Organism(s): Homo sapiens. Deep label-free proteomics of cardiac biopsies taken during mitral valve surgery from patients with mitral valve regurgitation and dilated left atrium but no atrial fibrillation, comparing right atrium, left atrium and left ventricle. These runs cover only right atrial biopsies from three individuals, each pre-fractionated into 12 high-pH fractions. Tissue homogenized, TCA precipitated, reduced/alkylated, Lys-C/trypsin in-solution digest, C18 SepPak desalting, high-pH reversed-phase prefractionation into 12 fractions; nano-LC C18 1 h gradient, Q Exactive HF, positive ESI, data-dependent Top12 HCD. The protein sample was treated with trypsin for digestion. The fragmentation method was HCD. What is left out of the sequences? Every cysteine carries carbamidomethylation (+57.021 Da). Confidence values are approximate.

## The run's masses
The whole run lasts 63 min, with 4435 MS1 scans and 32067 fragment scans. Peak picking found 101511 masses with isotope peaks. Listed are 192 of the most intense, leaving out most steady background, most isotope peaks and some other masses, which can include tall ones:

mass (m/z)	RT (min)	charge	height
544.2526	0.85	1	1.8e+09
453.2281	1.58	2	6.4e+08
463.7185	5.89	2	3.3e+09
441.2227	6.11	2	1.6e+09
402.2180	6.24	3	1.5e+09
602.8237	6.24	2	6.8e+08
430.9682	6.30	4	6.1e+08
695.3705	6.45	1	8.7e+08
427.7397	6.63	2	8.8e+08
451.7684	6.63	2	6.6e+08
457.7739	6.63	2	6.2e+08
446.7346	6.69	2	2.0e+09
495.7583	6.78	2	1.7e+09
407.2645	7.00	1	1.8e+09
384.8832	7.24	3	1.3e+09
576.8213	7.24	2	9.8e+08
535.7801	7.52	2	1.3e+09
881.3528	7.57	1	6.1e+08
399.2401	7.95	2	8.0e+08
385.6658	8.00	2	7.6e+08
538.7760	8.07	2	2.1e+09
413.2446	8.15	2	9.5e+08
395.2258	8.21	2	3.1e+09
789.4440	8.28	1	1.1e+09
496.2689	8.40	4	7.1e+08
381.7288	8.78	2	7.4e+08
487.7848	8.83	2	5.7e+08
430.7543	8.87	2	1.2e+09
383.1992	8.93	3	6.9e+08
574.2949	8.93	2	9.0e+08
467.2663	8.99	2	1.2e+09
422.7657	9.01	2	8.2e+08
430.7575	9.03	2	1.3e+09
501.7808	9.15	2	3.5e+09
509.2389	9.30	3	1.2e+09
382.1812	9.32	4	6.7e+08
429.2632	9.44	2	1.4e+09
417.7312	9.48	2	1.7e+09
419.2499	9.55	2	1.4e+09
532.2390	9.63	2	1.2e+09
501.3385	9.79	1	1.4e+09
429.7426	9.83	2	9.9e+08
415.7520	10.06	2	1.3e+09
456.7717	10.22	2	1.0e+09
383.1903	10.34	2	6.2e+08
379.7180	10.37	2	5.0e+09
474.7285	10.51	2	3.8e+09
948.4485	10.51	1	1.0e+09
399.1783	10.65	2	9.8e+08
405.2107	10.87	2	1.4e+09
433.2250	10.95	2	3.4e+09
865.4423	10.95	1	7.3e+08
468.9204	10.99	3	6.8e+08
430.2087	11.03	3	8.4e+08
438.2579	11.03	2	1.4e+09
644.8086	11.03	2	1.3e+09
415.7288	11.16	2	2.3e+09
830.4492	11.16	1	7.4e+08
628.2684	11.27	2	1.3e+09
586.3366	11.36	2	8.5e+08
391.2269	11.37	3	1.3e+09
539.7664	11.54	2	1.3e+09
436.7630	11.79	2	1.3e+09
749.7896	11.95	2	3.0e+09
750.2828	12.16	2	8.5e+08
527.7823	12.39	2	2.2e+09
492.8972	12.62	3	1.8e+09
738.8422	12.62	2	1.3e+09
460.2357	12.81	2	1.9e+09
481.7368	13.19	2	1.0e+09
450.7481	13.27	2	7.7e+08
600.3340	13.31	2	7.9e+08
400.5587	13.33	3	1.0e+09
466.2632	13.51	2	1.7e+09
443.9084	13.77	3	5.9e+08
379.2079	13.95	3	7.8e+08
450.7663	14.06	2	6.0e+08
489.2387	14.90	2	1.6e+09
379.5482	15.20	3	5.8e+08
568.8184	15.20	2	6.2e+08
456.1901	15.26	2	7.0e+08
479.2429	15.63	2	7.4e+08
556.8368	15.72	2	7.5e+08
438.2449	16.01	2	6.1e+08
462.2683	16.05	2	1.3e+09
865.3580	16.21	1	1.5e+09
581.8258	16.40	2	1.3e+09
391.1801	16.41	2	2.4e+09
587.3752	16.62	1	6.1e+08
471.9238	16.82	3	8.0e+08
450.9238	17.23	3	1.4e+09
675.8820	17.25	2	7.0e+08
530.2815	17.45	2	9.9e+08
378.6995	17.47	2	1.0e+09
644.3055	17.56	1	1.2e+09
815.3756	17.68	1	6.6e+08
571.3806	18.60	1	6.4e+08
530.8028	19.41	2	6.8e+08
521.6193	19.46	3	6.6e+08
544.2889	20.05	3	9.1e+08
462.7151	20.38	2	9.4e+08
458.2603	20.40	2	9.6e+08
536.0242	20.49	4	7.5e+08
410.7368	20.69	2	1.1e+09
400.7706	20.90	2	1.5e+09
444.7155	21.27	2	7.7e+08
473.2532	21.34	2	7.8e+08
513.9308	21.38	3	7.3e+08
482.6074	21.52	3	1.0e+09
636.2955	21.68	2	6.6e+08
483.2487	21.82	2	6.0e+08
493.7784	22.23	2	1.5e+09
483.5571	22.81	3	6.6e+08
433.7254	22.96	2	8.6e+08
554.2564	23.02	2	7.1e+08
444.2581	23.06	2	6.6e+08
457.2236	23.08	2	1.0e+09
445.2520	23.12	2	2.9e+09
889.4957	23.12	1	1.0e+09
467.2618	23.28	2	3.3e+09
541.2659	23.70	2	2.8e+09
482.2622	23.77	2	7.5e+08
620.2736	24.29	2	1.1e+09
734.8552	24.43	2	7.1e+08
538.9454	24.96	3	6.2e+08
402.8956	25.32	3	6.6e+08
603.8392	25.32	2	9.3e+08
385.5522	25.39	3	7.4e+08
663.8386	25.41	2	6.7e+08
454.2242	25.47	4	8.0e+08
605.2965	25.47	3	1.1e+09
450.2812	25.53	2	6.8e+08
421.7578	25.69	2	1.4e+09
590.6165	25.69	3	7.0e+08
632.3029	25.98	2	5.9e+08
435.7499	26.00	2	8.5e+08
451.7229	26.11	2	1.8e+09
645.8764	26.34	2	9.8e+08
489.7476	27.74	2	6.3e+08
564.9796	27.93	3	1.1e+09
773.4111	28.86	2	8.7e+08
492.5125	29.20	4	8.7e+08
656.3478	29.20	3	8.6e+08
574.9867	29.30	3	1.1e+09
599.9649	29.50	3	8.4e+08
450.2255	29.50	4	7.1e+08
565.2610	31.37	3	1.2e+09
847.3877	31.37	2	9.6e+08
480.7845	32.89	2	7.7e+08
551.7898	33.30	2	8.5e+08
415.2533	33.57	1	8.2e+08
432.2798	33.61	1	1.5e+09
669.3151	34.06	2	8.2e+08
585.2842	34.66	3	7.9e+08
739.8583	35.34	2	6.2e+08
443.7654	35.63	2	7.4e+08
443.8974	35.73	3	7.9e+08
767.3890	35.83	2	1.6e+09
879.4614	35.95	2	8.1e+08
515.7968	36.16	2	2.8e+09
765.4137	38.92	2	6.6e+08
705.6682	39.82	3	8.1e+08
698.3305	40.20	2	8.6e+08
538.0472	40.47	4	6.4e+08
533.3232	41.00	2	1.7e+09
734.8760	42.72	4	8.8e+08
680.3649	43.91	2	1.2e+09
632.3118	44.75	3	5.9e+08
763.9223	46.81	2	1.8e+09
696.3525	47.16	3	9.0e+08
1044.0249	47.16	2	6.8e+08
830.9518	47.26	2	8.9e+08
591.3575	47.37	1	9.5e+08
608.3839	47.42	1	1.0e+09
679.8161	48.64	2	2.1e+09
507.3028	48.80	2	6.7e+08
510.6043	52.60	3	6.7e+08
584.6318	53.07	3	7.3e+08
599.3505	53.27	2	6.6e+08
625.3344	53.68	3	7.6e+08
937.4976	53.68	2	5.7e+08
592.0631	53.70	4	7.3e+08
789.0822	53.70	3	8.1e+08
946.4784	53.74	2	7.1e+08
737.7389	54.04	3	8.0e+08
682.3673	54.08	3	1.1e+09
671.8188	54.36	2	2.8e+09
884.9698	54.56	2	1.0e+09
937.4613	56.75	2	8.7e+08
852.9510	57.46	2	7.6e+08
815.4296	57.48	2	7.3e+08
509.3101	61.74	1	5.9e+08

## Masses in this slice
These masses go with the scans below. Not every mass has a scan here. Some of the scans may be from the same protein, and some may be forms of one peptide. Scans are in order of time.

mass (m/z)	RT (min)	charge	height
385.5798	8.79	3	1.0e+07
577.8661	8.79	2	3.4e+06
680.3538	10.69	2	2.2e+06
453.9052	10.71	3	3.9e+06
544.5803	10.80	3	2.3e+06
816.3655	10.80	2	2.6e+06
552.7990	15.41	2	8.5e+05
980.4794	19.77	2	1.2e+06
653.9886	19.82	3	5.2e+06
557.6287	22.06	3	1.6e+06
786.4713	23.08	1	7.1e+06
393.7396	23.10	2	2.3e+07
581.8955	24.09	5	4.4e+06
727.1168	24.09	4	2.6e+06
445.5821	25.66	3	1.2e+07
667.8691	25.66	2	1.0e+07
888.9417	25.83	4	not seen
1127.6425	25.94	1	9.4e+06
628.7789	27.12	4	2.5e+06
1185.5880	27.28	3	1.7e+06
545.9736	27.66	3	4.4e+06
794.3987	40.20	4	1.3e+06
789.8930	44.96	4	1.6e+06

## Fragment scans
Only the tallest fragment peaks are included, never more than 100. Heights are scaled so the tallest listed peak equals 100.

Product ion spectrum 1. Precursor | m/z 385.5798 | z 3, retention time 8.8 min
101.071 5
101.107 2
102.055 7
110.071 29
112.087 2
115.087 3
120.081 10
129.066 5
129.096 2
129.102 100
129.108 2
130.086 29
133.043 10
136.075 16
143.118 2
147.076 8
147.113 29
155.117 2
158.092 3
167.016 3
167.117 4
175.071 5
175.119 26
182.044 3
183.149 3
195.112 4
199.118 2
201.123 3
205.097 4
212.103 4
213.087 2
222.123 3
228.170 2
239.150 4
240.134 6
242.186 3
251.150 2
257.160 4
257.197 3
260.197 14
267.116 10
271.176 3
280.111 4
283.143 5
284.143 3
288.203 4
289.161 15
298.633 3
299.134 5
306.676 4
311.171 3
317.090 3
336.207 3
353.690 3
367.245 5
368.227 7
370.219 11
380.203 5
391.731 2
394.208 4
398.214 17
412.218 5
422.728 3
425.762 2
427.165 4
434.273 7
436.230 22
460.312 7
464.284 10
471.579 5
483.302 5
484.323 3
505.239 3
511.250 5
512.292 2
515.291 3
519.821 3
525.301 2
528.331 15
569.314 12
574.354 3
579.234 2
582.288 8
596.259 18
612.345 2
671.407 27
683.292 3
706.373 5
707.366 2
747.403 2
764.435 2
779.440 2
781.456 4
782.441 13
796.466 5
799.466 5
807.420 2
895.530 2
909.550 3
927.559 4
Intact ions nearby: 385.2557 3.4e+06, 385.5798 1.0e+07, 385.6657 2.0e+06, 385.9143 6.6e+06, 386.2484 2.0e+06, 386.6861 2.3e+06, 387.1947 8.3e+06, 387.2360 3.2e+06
Peptide: VKKQPNSILK (prob. 0.99)
Assignments:
- y1-H2O, 129.102
- y1, 147.113
- y1-NH3, 130.086
- y6, 671.407
- y9++, 528.331
- y2, 260.197
- y8++, 464.284
- y4, 460.312
- y7, 799.466
- immonium Q, 101.071
- internal-PNS, 299.134
- internal-PNSI, 412.218
- y8, 927.559
- y7-H2O, 781.456
- y6++, 336.207
- b4, 484.323
- y5, 574.354
- y9-NH3++, 519.821
- y8-H2O, 909.550
- y2-H2O, 242.186
- b2, 228.170
- b7-H2O, 764.435
- internal-PNSIL, 525.301
- immonium K, 101.107
- b7++, 391.731
- b8, 895.530

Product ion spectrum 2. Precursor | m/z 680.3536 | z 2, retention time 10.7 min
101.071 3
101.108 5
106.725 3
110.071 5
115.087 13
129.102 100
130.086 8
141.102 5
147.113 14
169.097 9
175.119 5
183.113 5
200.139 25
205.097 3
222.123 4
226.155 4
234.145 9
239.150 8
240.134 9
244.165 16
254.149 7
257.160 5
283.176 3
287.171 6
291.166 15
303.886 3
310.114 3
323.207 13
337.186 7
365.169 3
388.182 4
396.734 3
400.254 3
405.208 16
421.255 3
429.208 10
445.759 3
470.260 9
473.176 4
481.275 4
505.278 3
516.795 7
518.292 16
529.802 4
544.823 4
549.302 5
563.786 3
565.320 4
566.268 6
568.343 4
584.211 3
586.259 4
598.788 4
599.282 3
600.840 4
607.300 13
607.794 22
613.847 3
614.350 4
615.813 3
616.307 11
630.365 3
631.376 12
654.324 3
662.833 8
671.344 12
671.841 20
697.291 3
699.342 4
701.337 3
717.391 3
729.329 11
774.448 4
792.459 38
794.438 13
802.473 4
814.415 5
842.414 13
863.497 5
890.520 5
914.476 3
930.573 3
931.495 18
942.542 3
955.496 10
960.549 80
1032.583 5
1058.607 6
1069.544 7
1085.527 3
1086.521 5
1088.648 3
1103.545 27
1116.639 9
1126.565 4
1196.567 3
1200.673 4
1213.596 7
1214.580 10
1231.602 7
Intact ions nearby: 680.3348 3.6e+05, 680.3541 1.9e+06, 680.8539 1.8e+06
Peptide: KQGDHYILNGSK (prob. 0.99)
Assignments:
- y1-H2O, 129.102
- y10, 1103.545
- y11-NH3++, 607.794
- parent-NH3++, 671.841
- y8, 931.495
- y5, 518.292
- y4, 405.208
- y3, 291.166
- y1, 147.113
- y7, 794.438
- b11++, 607.300
- b7, 842.414
- parent-H2O++, 671.344
- y6, 631.376
- b6, 729.329
- y11++, 616.307
- b4, 429.208
- b8, 955.496
- y11-NH3, 1214.580
- y2, 234.145
- b2-NH3, 240.134
- y1-NH3, 130.086
- b2-H2O, 239.150
- b11, 1213.596
- y11, 1231.602
- b9, 1069.544
- b5, 566.268
- y10-NH3, 1086.521
- a1, 101.108
- b2, 257.160
- immonium H, 110.071
- a7, 814.415
- internal-GDHY, 473.176
- y6-NH3, 614.350
- y4-NH3, 388.182
- b10, 1126.565
- b11-NH3++, 598.788
- b11-NH3, 1196.567
- b6++, 365.169
- y10-H2O, 1085.527
- y8-NH3, 914.476
- a6, 701.337
- internal-GDH, 310.114
- b10++, 563.786
- immonium Q, 101.071

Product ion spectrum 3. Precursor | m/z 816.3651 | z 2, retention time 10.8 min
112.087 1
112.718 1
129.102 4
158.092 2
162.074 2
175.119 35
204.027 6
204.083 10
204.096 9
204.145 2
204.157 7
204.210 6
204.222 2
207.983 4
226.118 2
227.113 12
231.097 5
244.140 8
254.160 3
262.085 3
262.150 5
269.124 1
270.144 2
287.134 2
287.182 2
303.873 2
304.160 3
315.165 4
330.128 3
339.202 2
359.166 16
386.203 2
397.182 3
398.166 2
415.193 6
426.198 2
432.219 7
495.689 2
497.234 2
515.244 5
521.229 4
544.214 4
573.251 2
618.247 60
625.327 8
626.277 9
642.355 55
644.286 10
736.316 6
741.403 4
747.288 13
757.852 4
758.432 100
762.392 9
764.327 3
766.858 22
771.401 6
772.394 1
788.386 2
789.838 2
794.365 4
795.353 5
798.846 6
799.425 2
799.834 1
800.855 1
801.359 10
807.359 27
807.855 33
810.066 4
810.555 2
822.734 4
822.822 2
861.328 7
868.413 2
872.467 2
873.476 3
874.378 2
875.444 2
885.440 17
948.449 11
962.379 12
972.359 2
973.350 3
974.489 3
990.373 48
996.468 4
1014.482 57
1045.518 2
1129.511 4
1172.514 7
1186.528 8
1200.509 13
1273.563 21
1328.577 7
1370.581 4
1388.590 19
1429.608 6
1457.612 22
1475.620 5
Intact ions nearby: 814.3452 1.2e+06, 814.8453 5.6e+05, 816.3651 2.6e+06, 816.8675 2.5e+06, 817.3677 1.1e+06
Peptide: SRDSGDENEPIQER (prob. 0.99)
Assignments:
- b6, 618.247
- y8, 1014.482
- y5, 642.355
- b9, 990.373
- y1, 175.119
- parent-NH3++, 807.855
- parent-H2O++, 807.359
- b13, 1457.612
- y11, 1273.563
- y12, 1388.590
- y7, 885.440
- b3, 359.166
- b11, 1200.509
- b7, 747.288
- a9, 962.379
- b2-NH3, 227.113
- y10, 1186.528
- b2, 244.140
- y5-NH3, 625.327
- y3, 432.219
- b12, 1328.577
- b8, 861.328
- a11, 1172.514
- y6, 771.401
- a13, 1429.608
- y3-NH3, 415.193
- y8-H2O, 996.468
- y12-H2O, 1370.581
- y9, 1129.511
- b10++, 544.214
- b9-NH3, 973.350
- y2, 304.160
- y7-NH3, 868.413
- b9++, 495.689
- y1-NH3, 158.092
- b9-H2O, 972.359
- y2-NH3, 287.134
- internal-PIQ, 339.202
- immonium R-NH3, 112.087

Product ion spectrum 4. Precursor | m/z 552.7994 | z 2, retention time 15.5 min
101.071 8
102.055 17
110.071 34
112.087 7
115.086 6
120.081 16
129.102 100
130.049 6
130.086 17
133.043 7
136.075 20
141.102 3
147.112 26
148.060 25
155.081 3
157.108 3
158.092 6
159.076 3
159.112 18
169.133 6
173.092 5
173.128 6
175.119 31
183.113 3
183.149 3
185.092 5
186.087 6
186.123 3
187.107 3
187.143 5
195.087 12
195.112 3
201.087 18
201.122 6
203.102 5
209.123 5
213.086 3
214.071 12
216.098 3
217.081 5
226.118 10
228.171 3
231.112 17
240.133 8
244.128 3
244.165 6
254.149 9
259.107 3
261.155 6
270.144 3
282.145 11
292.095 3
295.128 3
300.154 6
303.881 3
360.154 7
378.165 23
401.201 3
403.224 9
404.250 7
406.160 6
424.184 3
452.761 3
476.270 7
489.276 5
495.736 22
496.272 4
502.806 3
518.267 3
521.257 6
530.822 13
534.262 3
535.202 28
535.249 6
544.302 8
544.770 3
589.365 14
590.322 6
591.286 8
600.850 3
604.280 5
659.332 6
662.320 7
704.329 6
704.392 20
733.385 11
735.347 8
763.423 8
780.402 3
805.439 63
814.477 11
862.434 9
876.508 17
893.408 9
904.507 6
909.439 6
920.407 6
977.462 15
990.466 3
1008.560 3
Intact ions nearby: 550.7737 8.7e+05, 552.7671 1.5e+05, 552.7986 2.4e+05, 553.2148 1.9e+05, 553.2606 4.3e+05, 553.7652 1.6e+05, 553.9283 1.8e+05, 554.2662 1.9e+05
Peptide: (ac)-ASVTDGKTGVK (prob. 0.99)
Assignments:
- y1-H2O, 129.102
- y8, 805.439
- y1, 147.112
- y7, 704.392
- b2, 201.087
- y1-NH3, 130.086
- y6, 589.365
- b3-H2O, 282.145
- y8++, 403.224
- y4, 404.250
- b3, 300.154
- y9, 904.507
- a2, 173.092
- y10++, 496.272
- y2-H2O, 228.171
- b4, 401.201
- y9++, 452.761

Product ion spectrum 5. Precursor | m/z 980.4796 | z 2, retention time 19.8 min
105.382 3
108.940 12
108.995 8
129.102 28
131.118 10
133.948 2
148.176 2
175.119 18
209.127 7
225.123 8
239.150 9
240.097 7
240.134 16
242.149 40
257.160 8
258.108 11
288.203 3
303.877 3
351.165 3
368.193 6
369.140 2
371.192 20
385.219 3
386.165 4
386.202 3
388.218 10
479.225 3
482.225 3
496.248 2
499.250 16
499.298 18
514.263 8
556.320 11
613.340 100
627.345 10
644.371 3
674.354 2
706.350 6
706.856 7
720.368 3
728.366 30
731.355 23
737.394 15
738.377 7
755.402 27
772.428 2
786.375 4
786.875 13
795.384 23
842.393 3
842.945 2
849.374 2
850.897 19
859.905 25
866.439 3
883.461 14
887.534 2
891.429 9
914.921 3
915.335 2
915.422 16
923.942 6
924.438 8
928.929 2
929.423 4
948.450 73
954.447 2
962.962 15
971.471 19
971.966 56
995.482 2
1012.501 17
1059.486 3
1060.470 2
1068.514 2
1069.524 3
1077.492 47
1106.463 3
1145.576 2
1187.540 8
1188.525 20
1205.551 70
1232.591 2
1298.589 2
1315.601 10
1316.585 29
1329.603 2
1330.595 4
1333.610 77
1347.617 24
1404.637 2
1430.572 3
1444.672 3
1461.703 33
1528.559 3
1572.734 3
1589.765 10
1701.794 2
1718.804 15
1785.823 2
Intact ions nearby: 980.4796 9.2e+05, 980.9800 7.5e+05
Peptide: LQEQKQQEGYDGGPNLR (prob. 0.99)
Assignments:
- y6, 613.340
- y12, 1333.610
- y9, 948.450
- y11, 1205.551
- parent-NH3++, 971.966
- y10, 1077.492
- b2, 242.149
- y13, 1461.703
- y7, 728.366
- y12-NH3, 1316.585
- b6, 755.402
- y15++, 859.905
- b11, 1347.617
- y13++, 731.355
- y14++, 795.384
- y11-NH3, 1188.525
- b3, 371.192
- y15-H2O++, 850.897
- parent-H2O++, 971.471
- y1, 175.119
- y4, 499.298
- b8, 1012.501
- y16-NH3++, 915.422
- b4, 499.250
- y15, 1718.804
- b6-H2O, 737.394
- b7, 883.461
- y14-NH3++, 786.875
- y5, 556.320
- internal-QE, 258.108
- b5, 627.345
- y14, 1589.765
- y12-H2O, 1315.601
- y8, 891.429
- b2-NH3, 225.123
- internal-QK, 257.160
- y11-H2O, 1187.540
- y16++ 13C, 924.438
- internal-QEQK, 514.263
- b6-NH3, 738.377
- internal-QE-H2O, 240.097
- internal-EQK-H2O, 368.193
- y16++, 923.942
- internal-QEQ, 386.165
- b11-NH3, 1330.595
- y14-H2O++, 786.375
- y2, 288.203
- y10-H2O, 1059.486
- b9, 1069.524
- y3-NH3, 385.219
- internal-EQK, 386.202
- b4-NH3, 482.225
- y13-NH3, 1444.672
- y14-NH3, 1572.734
- b7-NH3, 866.439
- b10, 1232.591
- b16, 1785.823
- b12, 1404.637
- b8-NH3, 995.482
- b11-H2O, 1329.603
- y10-NH3, 1060.470

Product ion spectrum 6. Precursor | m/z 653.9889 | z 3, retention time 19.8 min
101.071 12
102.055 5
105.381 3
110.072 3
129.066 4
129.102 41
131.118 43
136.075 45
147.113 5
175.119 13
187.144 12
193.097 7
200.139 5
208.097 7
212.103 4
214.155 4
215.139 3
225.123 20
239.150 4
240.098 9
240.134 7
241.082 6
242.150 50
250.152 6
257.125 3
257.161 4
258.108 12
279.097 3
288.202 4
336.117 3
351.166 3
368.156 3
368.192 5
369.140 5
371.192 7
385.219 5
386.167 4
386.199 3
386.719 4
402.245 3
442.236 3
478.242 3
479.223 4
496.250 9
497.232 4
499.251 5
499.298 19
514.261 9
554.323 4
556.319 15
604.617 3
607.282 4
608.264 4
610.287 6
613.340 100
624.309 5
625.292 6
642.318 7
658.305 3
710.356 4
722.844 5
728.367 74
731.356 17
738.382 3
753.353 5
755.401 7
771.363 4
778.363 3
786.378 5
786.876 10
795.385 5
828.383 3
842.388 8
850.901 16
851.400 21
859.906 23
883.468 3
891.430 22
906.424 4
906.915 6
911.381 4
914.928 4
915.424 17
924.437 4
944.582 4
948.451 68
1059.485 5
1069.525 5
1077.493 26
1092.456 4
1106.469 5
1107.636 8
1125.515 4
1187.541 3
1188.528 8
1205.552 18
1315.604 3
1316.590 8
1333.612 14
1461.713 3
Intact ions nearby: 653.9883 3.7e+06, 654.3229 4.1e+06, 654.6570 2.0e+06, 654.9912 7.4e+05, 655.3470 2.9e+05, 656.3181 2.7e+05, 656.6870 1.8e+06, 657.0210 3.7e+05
The same neutral mass as scan 5, at another charge and at about the same time. The peaks in common include scan 5's y9, y10, y11, y12, y13, y13++, y14++ and y15++.
Peptide: LQEQKQQEGYDGGPNLR (prob. 0.99)
Assignments:
- y6, 613.340
- y7, 728.367
- y9, 948.451
- b2, 242.150
- immonium Y, 136.075
- y10, 1077.493
- y15++, 859.906
- y8, 891.430
- y15-NH3++, 851.400
- b2-NH3, 225.123
- y4, 499.298
- y11, 1205.552
- y16-NH3++, 915.424
- y13++, 731.356
- y15-H2O++, 850.901
- y5, 556.319
- y12, 1333.612
- y1, 175.119
- immonium Q, 101.071
- internal-QE, 258.108
- y14-NH3++, 786.876
- internal-QEQK, 514.261
- internal-QE-H2O, 240.098
- y12-NH3, 1316.590
- y11-NH3, 1188.528
- b3, 371.192
- b6, 755.401
- y4++, 250.152
- y14-H2O++, 786.378
- y13-NH3++, 722.844
- y10-H2O, 1059.485
- y3-NH3, 385.219
- b4, 499.251
- immonium E, 102.055
- b9, 1069.525
- y14++, 795.385
- y16-H2O++, 914.928
- internal-QK, 257.161
- a2, 214.155
- y7-H2O, 710.356
- y2, 288.202
- internal-QEQ, 386.167
- internal-PN, 212.103
- b7, 883.468
- y3, 402.245
- y11-H2O, 1187.541
- b6-NH3, 738.382
- y12-H2O++, 658.305
- y12-H2O, 1315.604
- internal-QQ, 257.125
- internal-QEQ-H2O, 368.156
- internal-YD, 279.097
- b7++, 442.236
- internal-GYD, 336.117
- y13, 1461.713

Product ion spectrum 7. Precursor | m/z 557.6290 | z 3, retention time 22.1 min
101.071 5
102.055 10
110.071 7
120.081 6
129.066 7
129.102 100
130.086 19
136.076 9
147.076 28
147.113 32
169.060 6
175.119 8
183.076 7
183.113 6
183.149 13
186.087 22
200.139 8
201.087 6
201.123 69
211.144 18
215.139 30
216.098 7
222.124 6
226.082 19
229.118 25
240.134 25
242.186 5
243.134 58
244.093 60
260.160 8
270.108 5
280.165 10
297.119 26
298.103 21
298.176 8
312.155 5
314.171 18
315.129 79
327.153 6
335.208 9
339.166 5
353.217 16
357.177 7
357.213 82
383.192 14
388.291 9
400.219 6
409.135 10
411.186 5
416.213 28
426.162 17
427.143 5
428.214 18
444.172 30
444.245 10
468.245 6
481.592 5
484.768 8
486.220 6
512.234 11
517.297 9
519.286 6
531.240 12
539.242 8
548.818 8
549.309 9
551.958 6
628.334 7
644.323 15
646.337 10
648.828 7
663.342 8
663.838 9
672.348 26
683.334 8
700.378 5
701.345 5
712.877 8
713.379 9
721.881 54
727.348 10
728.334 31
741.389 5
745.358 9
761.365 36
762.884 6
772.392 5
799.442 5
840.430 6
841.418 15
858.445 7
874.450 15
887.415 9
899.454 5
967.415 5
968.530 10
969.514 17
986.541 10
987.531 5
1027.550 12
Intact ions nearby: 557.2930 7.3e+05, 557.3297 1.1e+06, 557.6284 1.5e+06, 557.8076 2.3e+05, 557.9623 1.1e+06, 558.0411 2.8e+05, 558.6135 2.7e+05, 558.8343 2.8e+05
Peptide: DLVQRETGKLDGPDK (prob. 0.99)
Assignments:
- y1-H2O, 129.102
- internal-KLD, 357.213
- a2, 201.123
- y13++, 721.881
- y1, 147.113
- y4, 416.213
- y12++, 672.348
- b2, 229.118
- y1-NH3, 130.086
- y6, 644.323
- internal-LDGP, 383.192
- b9, 1027.550
- y5, 531.240
- immonium E, 102.055
- y13-H2O++ 13C, 713.379
- y12-NH3++, 663.838
- y13-H2O++, 712.877
- y12-H2O++, 663.342
- b11++, 628.334
- b14++, 762.884
- y14+++, 519.286
- y13+++, 481.592
- b6, 741.389
- b8, 899.454
- internal-DGP, 270.108
- immonium Q, 101.071

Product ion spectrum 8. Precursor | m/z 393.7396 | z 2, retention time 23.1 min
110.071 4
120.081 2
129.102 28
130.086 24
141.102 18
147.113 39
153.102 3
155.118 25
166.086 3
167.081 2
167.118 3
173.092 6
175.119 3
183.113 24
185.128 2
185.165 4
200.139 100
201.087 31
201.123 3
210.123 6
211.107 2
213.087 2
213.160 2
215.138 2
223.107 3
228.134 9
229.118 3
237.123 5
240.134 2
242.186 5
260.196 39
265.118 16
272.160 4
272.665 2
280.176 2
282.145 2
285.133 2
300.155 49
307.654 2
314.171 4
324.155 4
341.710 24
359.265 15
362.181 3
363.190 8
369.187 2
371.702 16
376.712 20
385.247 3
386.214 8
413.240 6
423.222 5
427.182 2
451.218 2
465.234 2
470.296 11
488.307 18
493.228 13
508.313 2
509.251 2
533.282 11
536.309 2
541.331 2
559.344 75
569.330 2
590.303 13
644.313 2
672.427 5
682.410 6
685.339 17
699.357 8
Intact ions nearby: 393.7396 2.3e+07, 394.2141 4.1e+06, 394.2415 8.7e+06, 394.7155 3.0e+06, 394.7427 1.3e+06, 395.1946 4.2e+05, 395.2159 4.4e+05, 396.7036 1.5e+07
Peptide: NIAEVIK (prob. 0.99)
Assignments:
- a2, 200.139
- y5, 559.344
- internal-AEV, 300.155
- y1, 147.113
- y2, 260.196
- internal-AE, 201.087
- y1-H2O, 129.102
- y1-NH3, 130.086
- y4, 488.307
- y3, 359.265
- y4-H2O, 470.296
- b2, 228.134
- b2-H2O, 210.123
- internal-IAEV, 413.240
- internal-AE-CO, 173.092
- y6, 672.427
- y2-H2O, 242.186
- internal-VI-CO, 185.165
- internal-IAE, 314.171
- internal-EV, 229.118
- internal-EV-CO, 201.123
- internal-IA, 185.128
- internal-VI, 213.160
- y5-H2O, 541.331
- b2-NH3, 211.107
- y5++, 280.176
- b3-NH3, 282.145

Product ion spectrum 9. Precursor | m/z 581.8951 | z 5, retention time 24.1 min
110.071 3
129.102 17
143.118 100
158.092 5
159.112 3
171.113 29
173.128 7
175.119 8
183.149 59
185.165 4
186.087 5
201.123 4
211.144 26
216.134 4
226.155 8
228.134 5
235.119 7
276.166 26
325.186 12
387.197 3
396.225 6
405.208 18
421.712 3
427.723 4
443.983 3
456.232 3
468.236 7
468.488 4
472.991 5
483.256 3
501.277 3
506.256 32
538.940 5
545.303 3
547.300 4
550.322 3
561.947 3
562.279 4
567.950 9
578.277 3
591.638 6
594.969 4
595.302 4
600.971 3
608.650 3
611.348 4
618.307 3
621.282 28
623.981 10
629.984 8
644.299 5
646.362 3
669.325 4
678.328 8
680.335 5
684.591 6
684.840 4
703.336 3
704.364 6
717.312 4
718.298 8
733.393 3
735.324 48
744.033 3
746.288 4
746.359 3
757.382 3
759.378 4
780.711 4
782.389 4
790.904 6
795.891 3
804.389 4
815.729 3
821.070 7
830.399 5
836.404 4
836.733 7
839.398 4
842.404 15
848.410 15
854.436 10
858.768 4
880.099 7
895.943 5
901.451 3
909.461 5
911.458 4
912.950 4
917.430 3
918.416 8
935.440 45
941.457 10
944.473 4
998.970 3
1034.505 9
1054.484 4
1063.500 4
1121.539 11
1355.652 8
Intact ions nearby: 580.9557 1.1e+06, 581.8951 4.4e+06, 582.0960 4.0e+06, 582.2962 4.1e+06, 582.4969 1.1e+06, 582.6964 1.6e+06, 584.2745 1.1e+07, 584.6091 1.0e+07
Peptide: AVPLNASKQDGPM(ox)PKPHSVSLNDTETR (prob. 0.99)
Assignments:
- a2, 143.118
- internal-PL-CO, 183.149
- y6, 735.324
- y8, 935.440
- y4, 506.256
- b2, 171.113
- y5, 621.282
- y2, 276.166
- internal-PL, 211.144
- y3, 405.208
- y23+++, 842.404
- y7, 848.410
- internal-PLN, 325.186
- y10, 1121.539
- y17++, 941.457
- y9, 1034.505
- internal-PK, 226.155
- y12, 1355.652
- y12++, 678.328
- y8-NH3, 918.416
- y1, 175.119
- y6-NH3, 718.298
- internal-SL-CO, 173.128
- y24+++, 880.099
- internal-PH, 235.119
- y14++, 790.904
- internal-PLNA, 396.225
- y17-CH4SO++, 909.461
- y1-NH3, 158.092
- y7-H2O, 830.399
- internal-NA, 186.087
- internal-LN, 228.134
- internal-SK, 216.134
- y21+++, 780.711
- y22+++, 804.389
- y12-H2O++, 669.325
- internal-PLNASK, 611.348
- internal-PKPHS, 547.300
- y14-NH3++, 782.389
- y16++, 912.950
- y6-H2O, 717.312
- y19-NH3++, 1054.484
- internal-SL, 201.123
- immonium H, 110.071
- internal-PLNAS, 483.256
- b14-NH3++, 703.336
- y18++, 998.970
- y3-H2O, 387.197
- y8-H2O, 917.430
- internal-PKPHSV, 646.362

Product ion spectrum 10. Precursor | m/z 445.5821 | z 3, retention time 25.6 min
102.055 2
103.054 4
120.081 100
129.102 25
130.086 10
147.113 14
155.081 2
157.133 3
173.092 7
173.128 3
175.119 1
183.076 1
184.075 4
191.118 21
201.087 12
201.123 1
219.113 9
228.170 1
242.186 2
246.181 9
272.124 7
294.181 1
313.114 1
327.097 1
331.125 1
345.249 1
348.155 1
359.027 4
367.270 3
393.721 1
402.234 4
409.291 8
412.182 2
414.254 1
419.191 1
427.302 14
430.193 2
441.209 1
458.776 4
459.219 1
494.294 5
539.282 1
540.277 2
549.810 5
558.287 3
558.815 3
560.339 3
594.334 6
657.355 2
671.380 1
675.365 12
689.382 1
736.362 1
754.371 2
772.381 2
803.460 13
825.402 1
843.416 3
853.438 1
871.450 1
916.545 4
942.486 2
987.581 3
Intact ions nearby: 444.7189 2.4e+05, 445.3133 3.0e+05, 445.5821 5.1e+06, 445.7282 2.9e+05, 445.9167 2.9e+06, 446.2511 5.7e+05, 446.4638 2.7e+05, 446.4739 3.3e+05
Peptide: FAEALKDNTVVK (prob. 0.99)
Assignments:
- immonium F, 120.081
- y1-H2O, 129.102
- a2, 191.118
- y1, 147.113
- y7, 803.460
- internal-AE, 201.087
- y6, 675.365
- y1-NH3, 130.086
- y2, 246.181
- b2, 219.113
- internal-AE-CO, 173.092
- internal-AEA, 272.124
- y11++, 594.334
- y10-H2O++, 549.810
- y9++, 494.294
- y7++, 402.234
- y8, 916.545
- y8++, 458.776
- y10++, 558.815
- y5, 560.339
- y9, 987.581
- y3++, 173.128
- immonium E, 102.055
- y6-H2O, 657.355
- internal-DNTV, 430.193
- internal-LK, 242.186
- internal-AE-H2O, 183.076
- y2-H2O, 228.170
- y7-NH3++, 393.721
- internal-DNT, 331.125
- internal-DNT-H2O, 313.114
- internal-TV, 201.123
- y3, 345.249
- internal-KDNT, 459.219
- b3, 348.155
- b4, 419.191

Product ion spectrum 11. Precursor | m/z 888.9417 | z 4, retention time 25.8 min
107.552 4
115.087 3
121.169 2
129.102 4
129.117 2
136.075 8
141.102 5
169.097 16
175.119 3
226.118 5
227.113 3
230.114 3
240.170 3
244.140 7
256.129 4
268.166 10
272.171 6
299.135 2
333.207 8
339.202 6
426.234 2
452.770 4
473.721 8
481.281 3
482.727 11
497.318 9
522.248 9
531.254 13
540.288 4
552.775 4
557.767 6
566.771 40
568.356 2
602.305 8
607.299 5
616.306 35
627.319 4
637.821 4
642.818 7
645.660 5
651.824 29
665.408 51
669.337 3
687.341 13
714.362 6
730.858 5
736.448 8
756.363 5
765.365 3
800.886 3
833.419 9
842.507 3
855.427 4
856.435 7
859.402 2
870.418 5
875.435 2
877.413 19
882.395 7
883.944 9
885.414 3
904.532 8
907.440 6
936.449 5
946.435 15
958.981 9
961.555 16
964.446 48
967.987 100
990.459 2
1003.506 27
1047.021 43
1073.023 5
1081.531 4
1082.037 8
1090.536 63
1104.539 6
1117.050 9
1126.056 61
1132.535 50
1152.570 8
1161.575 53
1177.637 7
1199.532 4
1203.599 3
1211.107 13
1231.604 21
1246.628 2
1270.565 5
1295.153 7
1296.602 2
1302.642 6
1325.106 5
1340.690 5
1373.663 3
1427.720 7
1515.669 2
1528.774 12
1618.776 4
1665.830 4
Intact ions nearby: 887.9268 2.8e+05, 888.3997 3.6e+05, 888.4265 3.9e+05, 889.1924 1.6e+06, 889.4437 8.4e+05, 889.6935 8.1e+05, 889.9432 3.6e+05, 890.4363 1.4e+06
Peptide: SRPQASSYSPAVAASSAPATHTSYSEGPAAPAPKPR (prob. 0.99)
Assignments:
- y19++, 967.987
- y22++, 1090.536
- y23++, 1126.056
- y24++, 1161.575
- y6, 665.408
- b11, 1132.535
- b9, 964.446
- y21++, 1047.021
- b11++, 566.771
- b12++, 616.306
- b13++, 651.824
- y20++, 1003.506
- b12, 1231.604
- b8, 877.413
- y10, 961.555
- internal-PA, 169.097
- b9-H2O, 946.435
- b10++, 531.254
- y25++, 1211.107
- b14++, 687.341
- y15, 1528.774
- b9++, 482.727
- internal-PAV, 268.166
- y16++, 833.419
- y4, 497.318
- y23-H2O++, 1117.050
- y19-H2O++, 958.981
- b10-H2O++, 522.248
- y17++, 883.944
- y7, 736.448
- b9-H2O++, 473.721
- y9, 904.532
- y22-H2O++ 13C, 1082.037
- y6++, 333.207
- immonium Y, 136.075
- y24-H2O++, 1152.570
- y14, 1427.720
- y12, 1177.637
- b13-H2O++, 642.818
- y27++, 1295.153
- b2, 244.140
- y2, 272.171
- b13, 1302.642
- b11-H2O++, 557.767
- a11, 1104.539
- internal-PAVA, 339.202
- internal-PA-CO, 141.102
- a9, 936.449
- y19+++, 645.660
- b12-H2O++, 607.299
- b15++, 730.858
- internal-PQ, 226.118
- y13, 1340.690
- b27++, 1325.106
- y9++, 452.770
- b5, 540.288
- y22-H2O++, 1081.531
- internal-SPA, 256.129
- y16, 1665.830
- b17, 1618.776
- b6, 627.319
- y20+++, 669.337
- b16-H2O++, 765.365
- b2-NH3, 227.113
- b17-H2O++, 800.886
- y10++, 481.281
- y1, 175.119
- internal-AAS, 230.114
- y26++, 1246.628
- b26++, 1296.602
- b8-H2O, 859.402
- y5, 568.356
- y17-NH3++, 875.435

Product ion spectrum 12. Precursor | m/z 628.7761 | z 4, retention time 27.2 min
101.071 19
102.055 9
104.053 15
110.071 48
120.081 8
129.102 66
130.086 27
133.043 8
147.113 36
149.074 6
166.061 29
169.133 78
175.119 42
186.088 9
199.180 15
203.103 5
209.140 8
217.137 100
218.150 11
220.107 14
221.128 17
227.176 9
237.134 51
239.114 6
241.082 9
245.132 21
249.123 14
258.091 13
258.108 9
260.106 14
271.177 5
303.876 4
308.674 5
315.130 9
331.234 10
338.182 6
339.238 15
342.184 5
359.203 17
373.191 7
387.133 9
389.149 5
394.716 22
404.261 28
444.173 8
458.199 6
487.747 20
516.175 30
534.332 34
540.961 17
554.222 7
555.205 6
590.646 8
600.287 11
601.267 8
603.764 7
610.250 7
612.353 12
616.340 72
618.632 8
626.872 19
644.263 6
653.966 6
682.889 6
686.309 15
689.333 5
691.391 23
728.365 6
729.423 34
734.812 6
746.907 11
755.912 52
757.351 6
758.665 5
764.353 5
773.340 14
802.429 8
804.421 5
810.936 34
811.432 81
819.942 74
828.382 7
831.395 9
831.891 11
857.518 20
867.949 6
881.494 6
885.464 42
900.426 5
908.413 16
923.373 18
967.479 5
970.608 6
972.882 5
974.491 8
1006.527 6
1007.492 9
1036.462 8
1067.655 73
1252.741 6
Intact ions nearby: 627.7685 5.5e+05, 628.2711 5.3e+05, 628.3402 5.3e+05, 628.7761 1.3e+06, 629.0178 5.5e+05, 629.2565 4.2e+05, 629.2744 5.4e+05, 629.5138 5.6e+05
Peptide: unknown

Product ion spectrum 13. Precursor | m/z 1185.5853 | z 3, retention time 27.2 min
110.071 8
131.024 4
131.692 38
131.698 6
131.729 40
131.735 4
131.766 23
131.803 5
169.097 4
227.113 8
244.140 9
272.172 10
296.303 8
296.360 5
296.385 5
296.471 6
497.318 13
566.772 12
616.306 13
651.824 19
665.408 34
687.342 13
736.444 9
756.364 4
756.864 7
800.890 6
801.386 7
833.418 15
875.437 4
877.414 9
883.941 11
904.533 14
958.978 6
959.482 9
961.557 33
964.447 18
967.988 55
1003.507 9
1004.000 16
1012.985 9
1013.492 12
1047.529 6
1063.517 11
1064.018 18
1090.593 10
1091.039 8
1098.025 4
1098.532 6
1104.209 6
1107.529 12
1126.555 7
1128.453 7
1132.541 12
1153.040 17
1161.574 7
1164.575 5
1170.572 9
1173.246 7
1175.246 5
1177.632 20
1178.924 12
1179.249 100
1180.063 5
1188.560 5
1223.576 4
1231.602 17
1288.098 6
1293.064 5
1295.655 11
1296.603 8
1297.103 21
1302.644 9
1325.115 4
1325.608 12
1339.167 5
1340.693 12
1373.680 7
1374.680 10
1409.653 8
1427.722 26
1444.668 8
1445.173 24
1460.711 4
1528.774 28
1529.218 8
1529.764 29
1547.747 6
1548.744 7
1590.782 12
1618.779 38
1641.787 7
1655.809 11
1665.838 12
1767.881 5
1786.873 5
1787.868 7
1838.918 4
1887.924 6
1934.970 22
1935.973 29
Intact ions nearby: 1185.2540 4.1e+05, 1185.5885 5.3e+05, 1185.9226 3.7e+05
Peptide: SRPQASSYSPAVAASSAPATHTSYSEGPAAPAPKPR at M+2 (prob. 0.99)
Assignments:
- parent-NH3+++, 1179.249
- y19++, 967.988
- b17, 1618.779
- y6, 665.408
- y10, 961.557
- y19 13C, 1935.973
- y15, 1528.774
- y14, 1427.722
- b30++ 13C, 1445.173
- y19, 1934.970
- b26++ 13C, 1297.103
- y12, 1177.632
- b13++, 651.824
- b22++ 13C, 1064.018
- b9, 964.447
- b12, 1231.602
- y20++ 13C, 1004.000
- y16++, 833.418
- y9, 904.533
- y4, 497.318
- b12++, 616.306
- b14++, 687.342
- a17, 1590.782
- b21++ 13C, 1013.492
- b27++ 13C, 1325.608
- parent-H2O+++, 1178.924
- b11++, 566.772
- y13, 1340.693
- b11, 1132.541
- y16, 1665.838
- b22++, 1063.517
- y17++, 883.941
- y2, 272.172
- b14 13C, 1374.680
- y11, 1090.593
- y7, 736.444
- b8, 877.414
- b13, 1302.644
- b21++, 1012.985
- y20++, 1003.507
- b2, 244.140
- y19-NH3++, 959.482
- b30++, 1444.668
- immonium H, 110.071
- b26++, 1296.603
- b2-NH3, 227.113
- b17-NH3++, 801.386
- b14, 1373.680
- b19 13C, 1787.868
- y24++, 1161.574
- b16 13C, 1548.744
- b20, 1887.924
- b23-H2O++ 13C, 1098.532
- b16, 1547.747
- b17-H2O++, 800.890
- b26-NH3++, 1288.098
- y19-H2O++, 958.978
- b24++, 1188.560
- b19, 1786.873
- b15, 1460.711
- b27++, 1325.115
- y17-NH3++, 875.437
- b23-H2O++, 1098.025
- b25-NH3++, 1223.576
- internal-PA, 169.097

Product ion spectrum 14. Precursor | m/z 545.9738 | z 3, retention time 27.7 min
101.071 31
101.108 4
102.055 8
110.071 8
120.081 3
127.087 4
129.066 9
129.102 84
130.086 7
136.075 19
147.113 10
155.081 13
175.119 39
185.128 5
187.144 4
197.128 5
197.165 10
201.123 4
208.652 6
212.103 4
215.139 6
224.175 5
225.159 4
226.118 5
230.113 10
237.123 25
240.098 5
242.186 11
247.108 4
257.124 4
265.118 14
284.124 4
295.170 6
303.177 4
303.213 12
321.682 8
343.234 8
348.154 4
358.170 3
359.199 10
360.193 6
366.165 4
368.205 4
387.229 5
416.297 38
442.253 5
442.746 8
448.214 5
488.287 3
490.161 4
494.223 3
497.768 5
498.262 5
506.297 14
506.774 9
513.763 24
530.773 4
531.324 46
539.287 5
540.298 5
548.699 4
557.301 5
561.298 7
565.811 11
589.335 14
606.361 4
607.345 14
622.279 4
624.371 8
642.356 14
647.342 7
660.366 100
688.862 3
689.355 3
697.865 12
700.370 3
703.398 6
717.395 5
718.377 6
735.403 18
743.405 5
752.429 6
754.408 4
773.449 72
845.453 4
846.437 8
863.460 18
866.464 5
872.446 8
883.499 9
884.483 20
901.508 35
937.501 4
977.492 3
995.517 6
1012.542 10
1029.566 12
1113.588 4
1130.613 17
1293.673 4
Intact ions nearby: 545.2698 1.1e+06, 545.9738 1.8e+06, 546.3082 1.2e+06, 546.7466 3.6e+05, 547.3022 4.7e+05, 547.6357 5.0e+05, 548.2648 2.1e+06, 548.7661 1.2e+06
Peptide: TIYKLNGVSERDLK (prob. 0.60); TIKYLNGVSERDLK (prob. 0.15); TIYKLNGVSEDRLK (prob. 0.10)
The order of two neighbouring residues is in doubt.
Assignments, taking the likeliest candidate:
- y5, 660.366
- y1-H2O, 129.102
- y4, 531.324
- immonium Y, 136.075
- y10, 1130.613
- b4, 506.297
- y5-H2O, 642.356
- y2-H2O, 242.186
- y10++, 565.811
- y1, 147.113
- immonium E, 102.055
- y5-H2O++, 321.682
- y1-NH3, 130.086
- b2, 215.139
- b3-H2O, 360.193
- b2-H2O, 197.128
- y10-NH3++, 557.301
- parent-NH3+++, 540.298
- immonium K, 101.108
- y10-NH3, 1113.588
- a2, 187.144
- internal-NGVS, 358.170
- b12++, 688.862
- b4-H2O, 488.287

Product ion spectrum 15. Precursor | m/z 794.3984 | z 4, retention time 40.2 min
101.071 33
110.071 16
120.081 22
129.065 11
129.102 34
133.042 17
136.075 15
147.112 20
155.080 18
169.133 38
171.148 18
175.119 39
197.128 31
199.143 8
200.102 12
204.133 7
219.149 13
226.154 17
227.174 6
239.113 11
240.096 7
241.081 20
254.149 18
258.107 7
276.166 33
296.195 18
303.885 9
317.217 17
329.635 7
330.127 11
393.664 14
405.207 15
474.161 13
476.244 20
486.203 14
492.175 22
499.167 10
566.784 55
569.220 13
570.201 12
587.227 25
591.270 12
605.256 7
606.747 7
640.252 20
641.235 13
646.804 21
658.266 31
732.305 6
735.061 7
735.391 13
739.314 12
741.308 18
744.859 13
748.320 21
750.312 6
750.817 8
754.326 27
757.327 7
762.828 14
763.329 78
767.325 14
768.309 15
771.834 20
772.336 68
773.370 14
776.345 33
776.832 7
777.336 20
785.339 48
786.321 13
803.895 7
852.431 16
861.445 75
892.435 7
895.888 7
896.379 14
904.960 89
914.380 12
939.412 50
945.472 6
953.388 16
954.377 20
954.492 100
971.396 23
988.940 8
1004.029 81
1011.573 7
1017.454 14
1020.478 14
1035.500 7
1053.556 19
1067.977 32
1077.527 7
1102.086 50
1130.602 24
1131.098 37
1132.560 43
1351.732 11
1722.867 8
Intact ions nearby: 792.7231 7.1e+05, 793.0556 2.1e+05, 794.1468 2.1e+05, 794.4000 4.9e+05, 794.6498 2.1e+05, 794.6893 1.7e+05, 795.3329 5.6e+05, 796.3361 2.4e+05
Peptide: QEEEAAQQGPVVVSPASDYKDKYSHLIGK at M+1 (prob. 0.99)
Assignments:
- y17++, 954.492
- y16++, 904.960
- y18++, 1004.029
- y15++, 861.445
- y20++, 1102.086
- y21++ 13C, 1131.098
- y1-H2O, 129.102
- a1, 101.071
- b6, 658.266
- b5, 587.227
- y21++, 1130.602
- b9, 971.396
- b9-NH3, 954.377
- b6-H2O, 640.252
- b2-NH3, 241.081
- y1, 147.112
- y19++, 1053.556
- internal-PVV, 296.195
- internal-GPV, 254.149
- y3, 317.217
- immonium H, 110.071
- y15-H2O++, 852.431
- b9-H2O, 953.388
- b7-H2O, 768.309
- immonium Y, 136.075
- b7, 786.321
- y20+++ 13C, 735.391
- b6-NH3, 641.235
- b5-H2O, 569.220
- b8, 914.380
- b5-NH3, 570.201
- internal-EEA, 330.127
- y11, 1351.732
- b4-NH3, 499.167
- b2, 258.107
- y2, 204.133
- b2-H2O, 240.096
- y20+++, 735.061

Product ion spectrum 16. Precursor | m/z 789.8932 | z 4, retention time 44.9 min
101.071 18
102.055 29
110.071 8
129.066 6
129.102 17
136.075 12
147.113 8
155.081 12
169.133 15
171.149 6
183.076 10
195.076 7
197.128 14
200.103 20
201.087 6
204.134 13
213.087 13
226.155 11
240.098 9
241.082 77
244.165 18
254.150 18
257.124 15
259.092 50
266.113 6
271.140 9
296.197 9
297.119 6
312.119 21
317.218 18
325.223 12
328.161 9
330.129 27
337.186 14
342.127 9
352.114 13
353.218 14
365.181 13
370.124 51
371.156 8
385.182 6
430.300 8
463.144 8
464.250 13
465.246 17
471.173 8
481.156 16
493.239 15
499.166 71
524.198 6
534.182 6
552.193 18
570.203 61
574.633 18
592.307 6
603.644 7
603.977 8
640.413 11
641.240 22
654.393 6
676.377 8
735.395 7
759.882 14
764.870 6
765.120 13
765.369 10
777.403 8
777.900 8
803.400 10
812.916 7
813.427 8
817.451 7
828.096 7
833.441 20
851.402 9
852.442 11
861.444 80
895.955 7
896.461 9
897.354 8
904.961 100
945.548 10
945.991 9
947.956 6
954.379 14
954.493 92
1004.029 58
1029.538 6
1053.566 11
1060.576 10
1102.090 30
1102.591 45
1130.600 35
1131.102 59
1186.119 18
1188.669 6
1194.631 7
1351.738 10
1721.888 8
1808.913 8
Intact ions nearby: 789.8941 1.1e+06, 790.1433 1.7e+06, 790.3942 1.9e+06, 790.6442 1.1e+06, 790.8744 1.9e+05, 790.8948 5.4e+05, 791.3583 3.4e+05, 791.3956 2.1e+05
Peptide: (pyro)-QEEEAAQQGPVVVSPASDYKDKYSHLIGK (prob. 0.99)
Assignments:
- y16++, 904.961
- y17++, 954.493
- y15++, 861.444
- b2, 241.082
- b4, 499.166
- b5, 570.203
- y21++ 13C, 1131.102
- y18++, 1004.029
- b3, 370.124
- internal-EE, 259.092
- y20++ 13C, 1102.591
- y21++, 1130.600
- y20++, 1102.090
- immonium E, 102.055
- internal-EEA, 330.129
- b6, 641.240
- internal-EEA-H2O, 312.119
- internal-AQ, 200.103
- b5-H2O, 552.193
- y15+++, 574.633
- immonium Q, 101.071
- y3, 317.218
- y22-NH3++, 1186.119
- internal-GPV, 254.150
- y1-H2O, 129.102
- b4-H2O, 481.156
- internal-PV-CO, 169.133
- internal-QQ, 257.124
- internal-GPVV, 353.218
- b9, 954.379
- internal-PV, 197.128
- a2, 213.087
- b3-H2O, 352.114
- y2, 204.134
- internal-GP, 155.081
- immonium Y, 136.075
- y19++, 1053.566
- y15-H2O++, 852.442
- y9, 1060.576
- y8, 945.548
- y11, 1351.738
- internal-EA-H2O, 183.076
- y16-H2O++ 13C, 896.461
- internal-PVV, 296.197
- a3, 342.127
- internal-AAQ, 271.140
- internal-AQQ, 328.161
- y16+++ 13C, 603.977
- a4, 471.173
- y13++ 13C, 777.900
- y15, 1721.888
- y4, 430.300
- immonium H, 110.071
- b8, 897.354
- y16, 1808.913
- internal-PASD, 371.156
- y13++, 777.403
- y11++, 676.377
- y1, 147.113
- y16-H2O++, 895.955
- y14++, 812.916
- y22++, 1194.631
- y16+++, 603.644
- y7, 817.451
- y6, 654.393
- y10, 1188.669
- internal-EA, 201.087
- internal-AQQG, 385.182

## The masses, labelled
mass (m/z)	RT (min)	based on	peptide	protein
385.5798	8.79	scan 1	VKKQPNSILK	LMOD2
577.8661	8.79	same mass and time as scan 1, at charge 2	VKKQPNSILK	LMOD2
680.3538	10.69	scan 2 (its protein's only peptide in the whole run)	KQGDHYILNGSK	ACAD8 (rests on one peptide)
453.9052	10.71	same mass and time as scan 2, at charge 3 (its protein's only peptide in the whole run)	KQGDHYILNGSK	ACAD8 (rests on one peptide)
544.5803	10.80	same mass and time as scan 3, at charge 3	SRDSGDENEPIQER	PALLD
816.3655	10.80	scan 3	SRDSGDENEPIQER	PALLD
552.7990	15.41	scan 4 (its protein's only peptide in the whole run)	(ac)-ASVTDGKTGVK	RAB3B (rests on one peptide)
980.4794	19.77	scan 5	LQEQKQQEGYDGGPNLR	LMOD2
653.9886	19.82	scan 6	LQEQKQQEGYDGGPNLR	LMOD2
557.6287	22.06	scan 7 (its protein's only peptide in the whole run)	DLVQRETGKLDGPDK	SIRT3 (rests on one peptide)
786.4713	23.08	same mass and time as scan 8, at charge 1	NIAEVIK	LMOD2
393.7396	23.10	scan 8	NIAEVIK	LMOD2
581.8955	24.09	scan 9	AVPLNASKQDGPM(ox)PKPHSVSLNDTETR	VAPA
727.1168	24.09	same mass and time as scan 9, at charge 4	AVPLNASKQDGPM(ox)PKPHSVSLNDTETR	VAPA
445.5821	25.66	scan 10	FAEALKDNTVVK	LMOD2
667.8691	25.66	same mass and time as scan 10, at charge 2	FAEALKDNTVVK	LMOD2
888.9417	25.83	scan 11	SRPQASSYSPAVAASSAPATHTSYSEGPAAPAPKPR	a variant or close relative of LDB3
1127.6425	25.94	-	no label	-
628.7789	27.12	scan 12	no label	-
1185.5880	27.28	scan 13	SRPQASSYSPAVAASSAPATHTSYSEGPAAPAPKPR at M+2	a variant or close relative of LDB3
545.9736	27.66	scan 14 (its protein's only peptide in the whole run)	TIYKLNGVSERDLK (uncertain)	SFRP2, if the peptide is right (rests on one peptide)
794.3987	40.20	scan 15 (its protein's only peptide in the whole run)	QEEEAAQQGPVVVSPASDYKDKYSHLIGK at M+1	SPAG7 (rests on one peptide)
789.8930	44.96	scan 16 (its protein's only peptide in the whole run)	(pyro)-QEEEAAQQGPVVVSPASDYKDKYSHLIGK	SPAG7 (rests on one peptide)

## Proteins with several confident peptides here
- Scans 1, 5, 6, 8 and 10: 4 peptides of Leiomodin-2 (LMOD2, Q6P5Q4). These scans cover residues 232-243, 360-376, 458-464 and 485-494 of its 547 residues.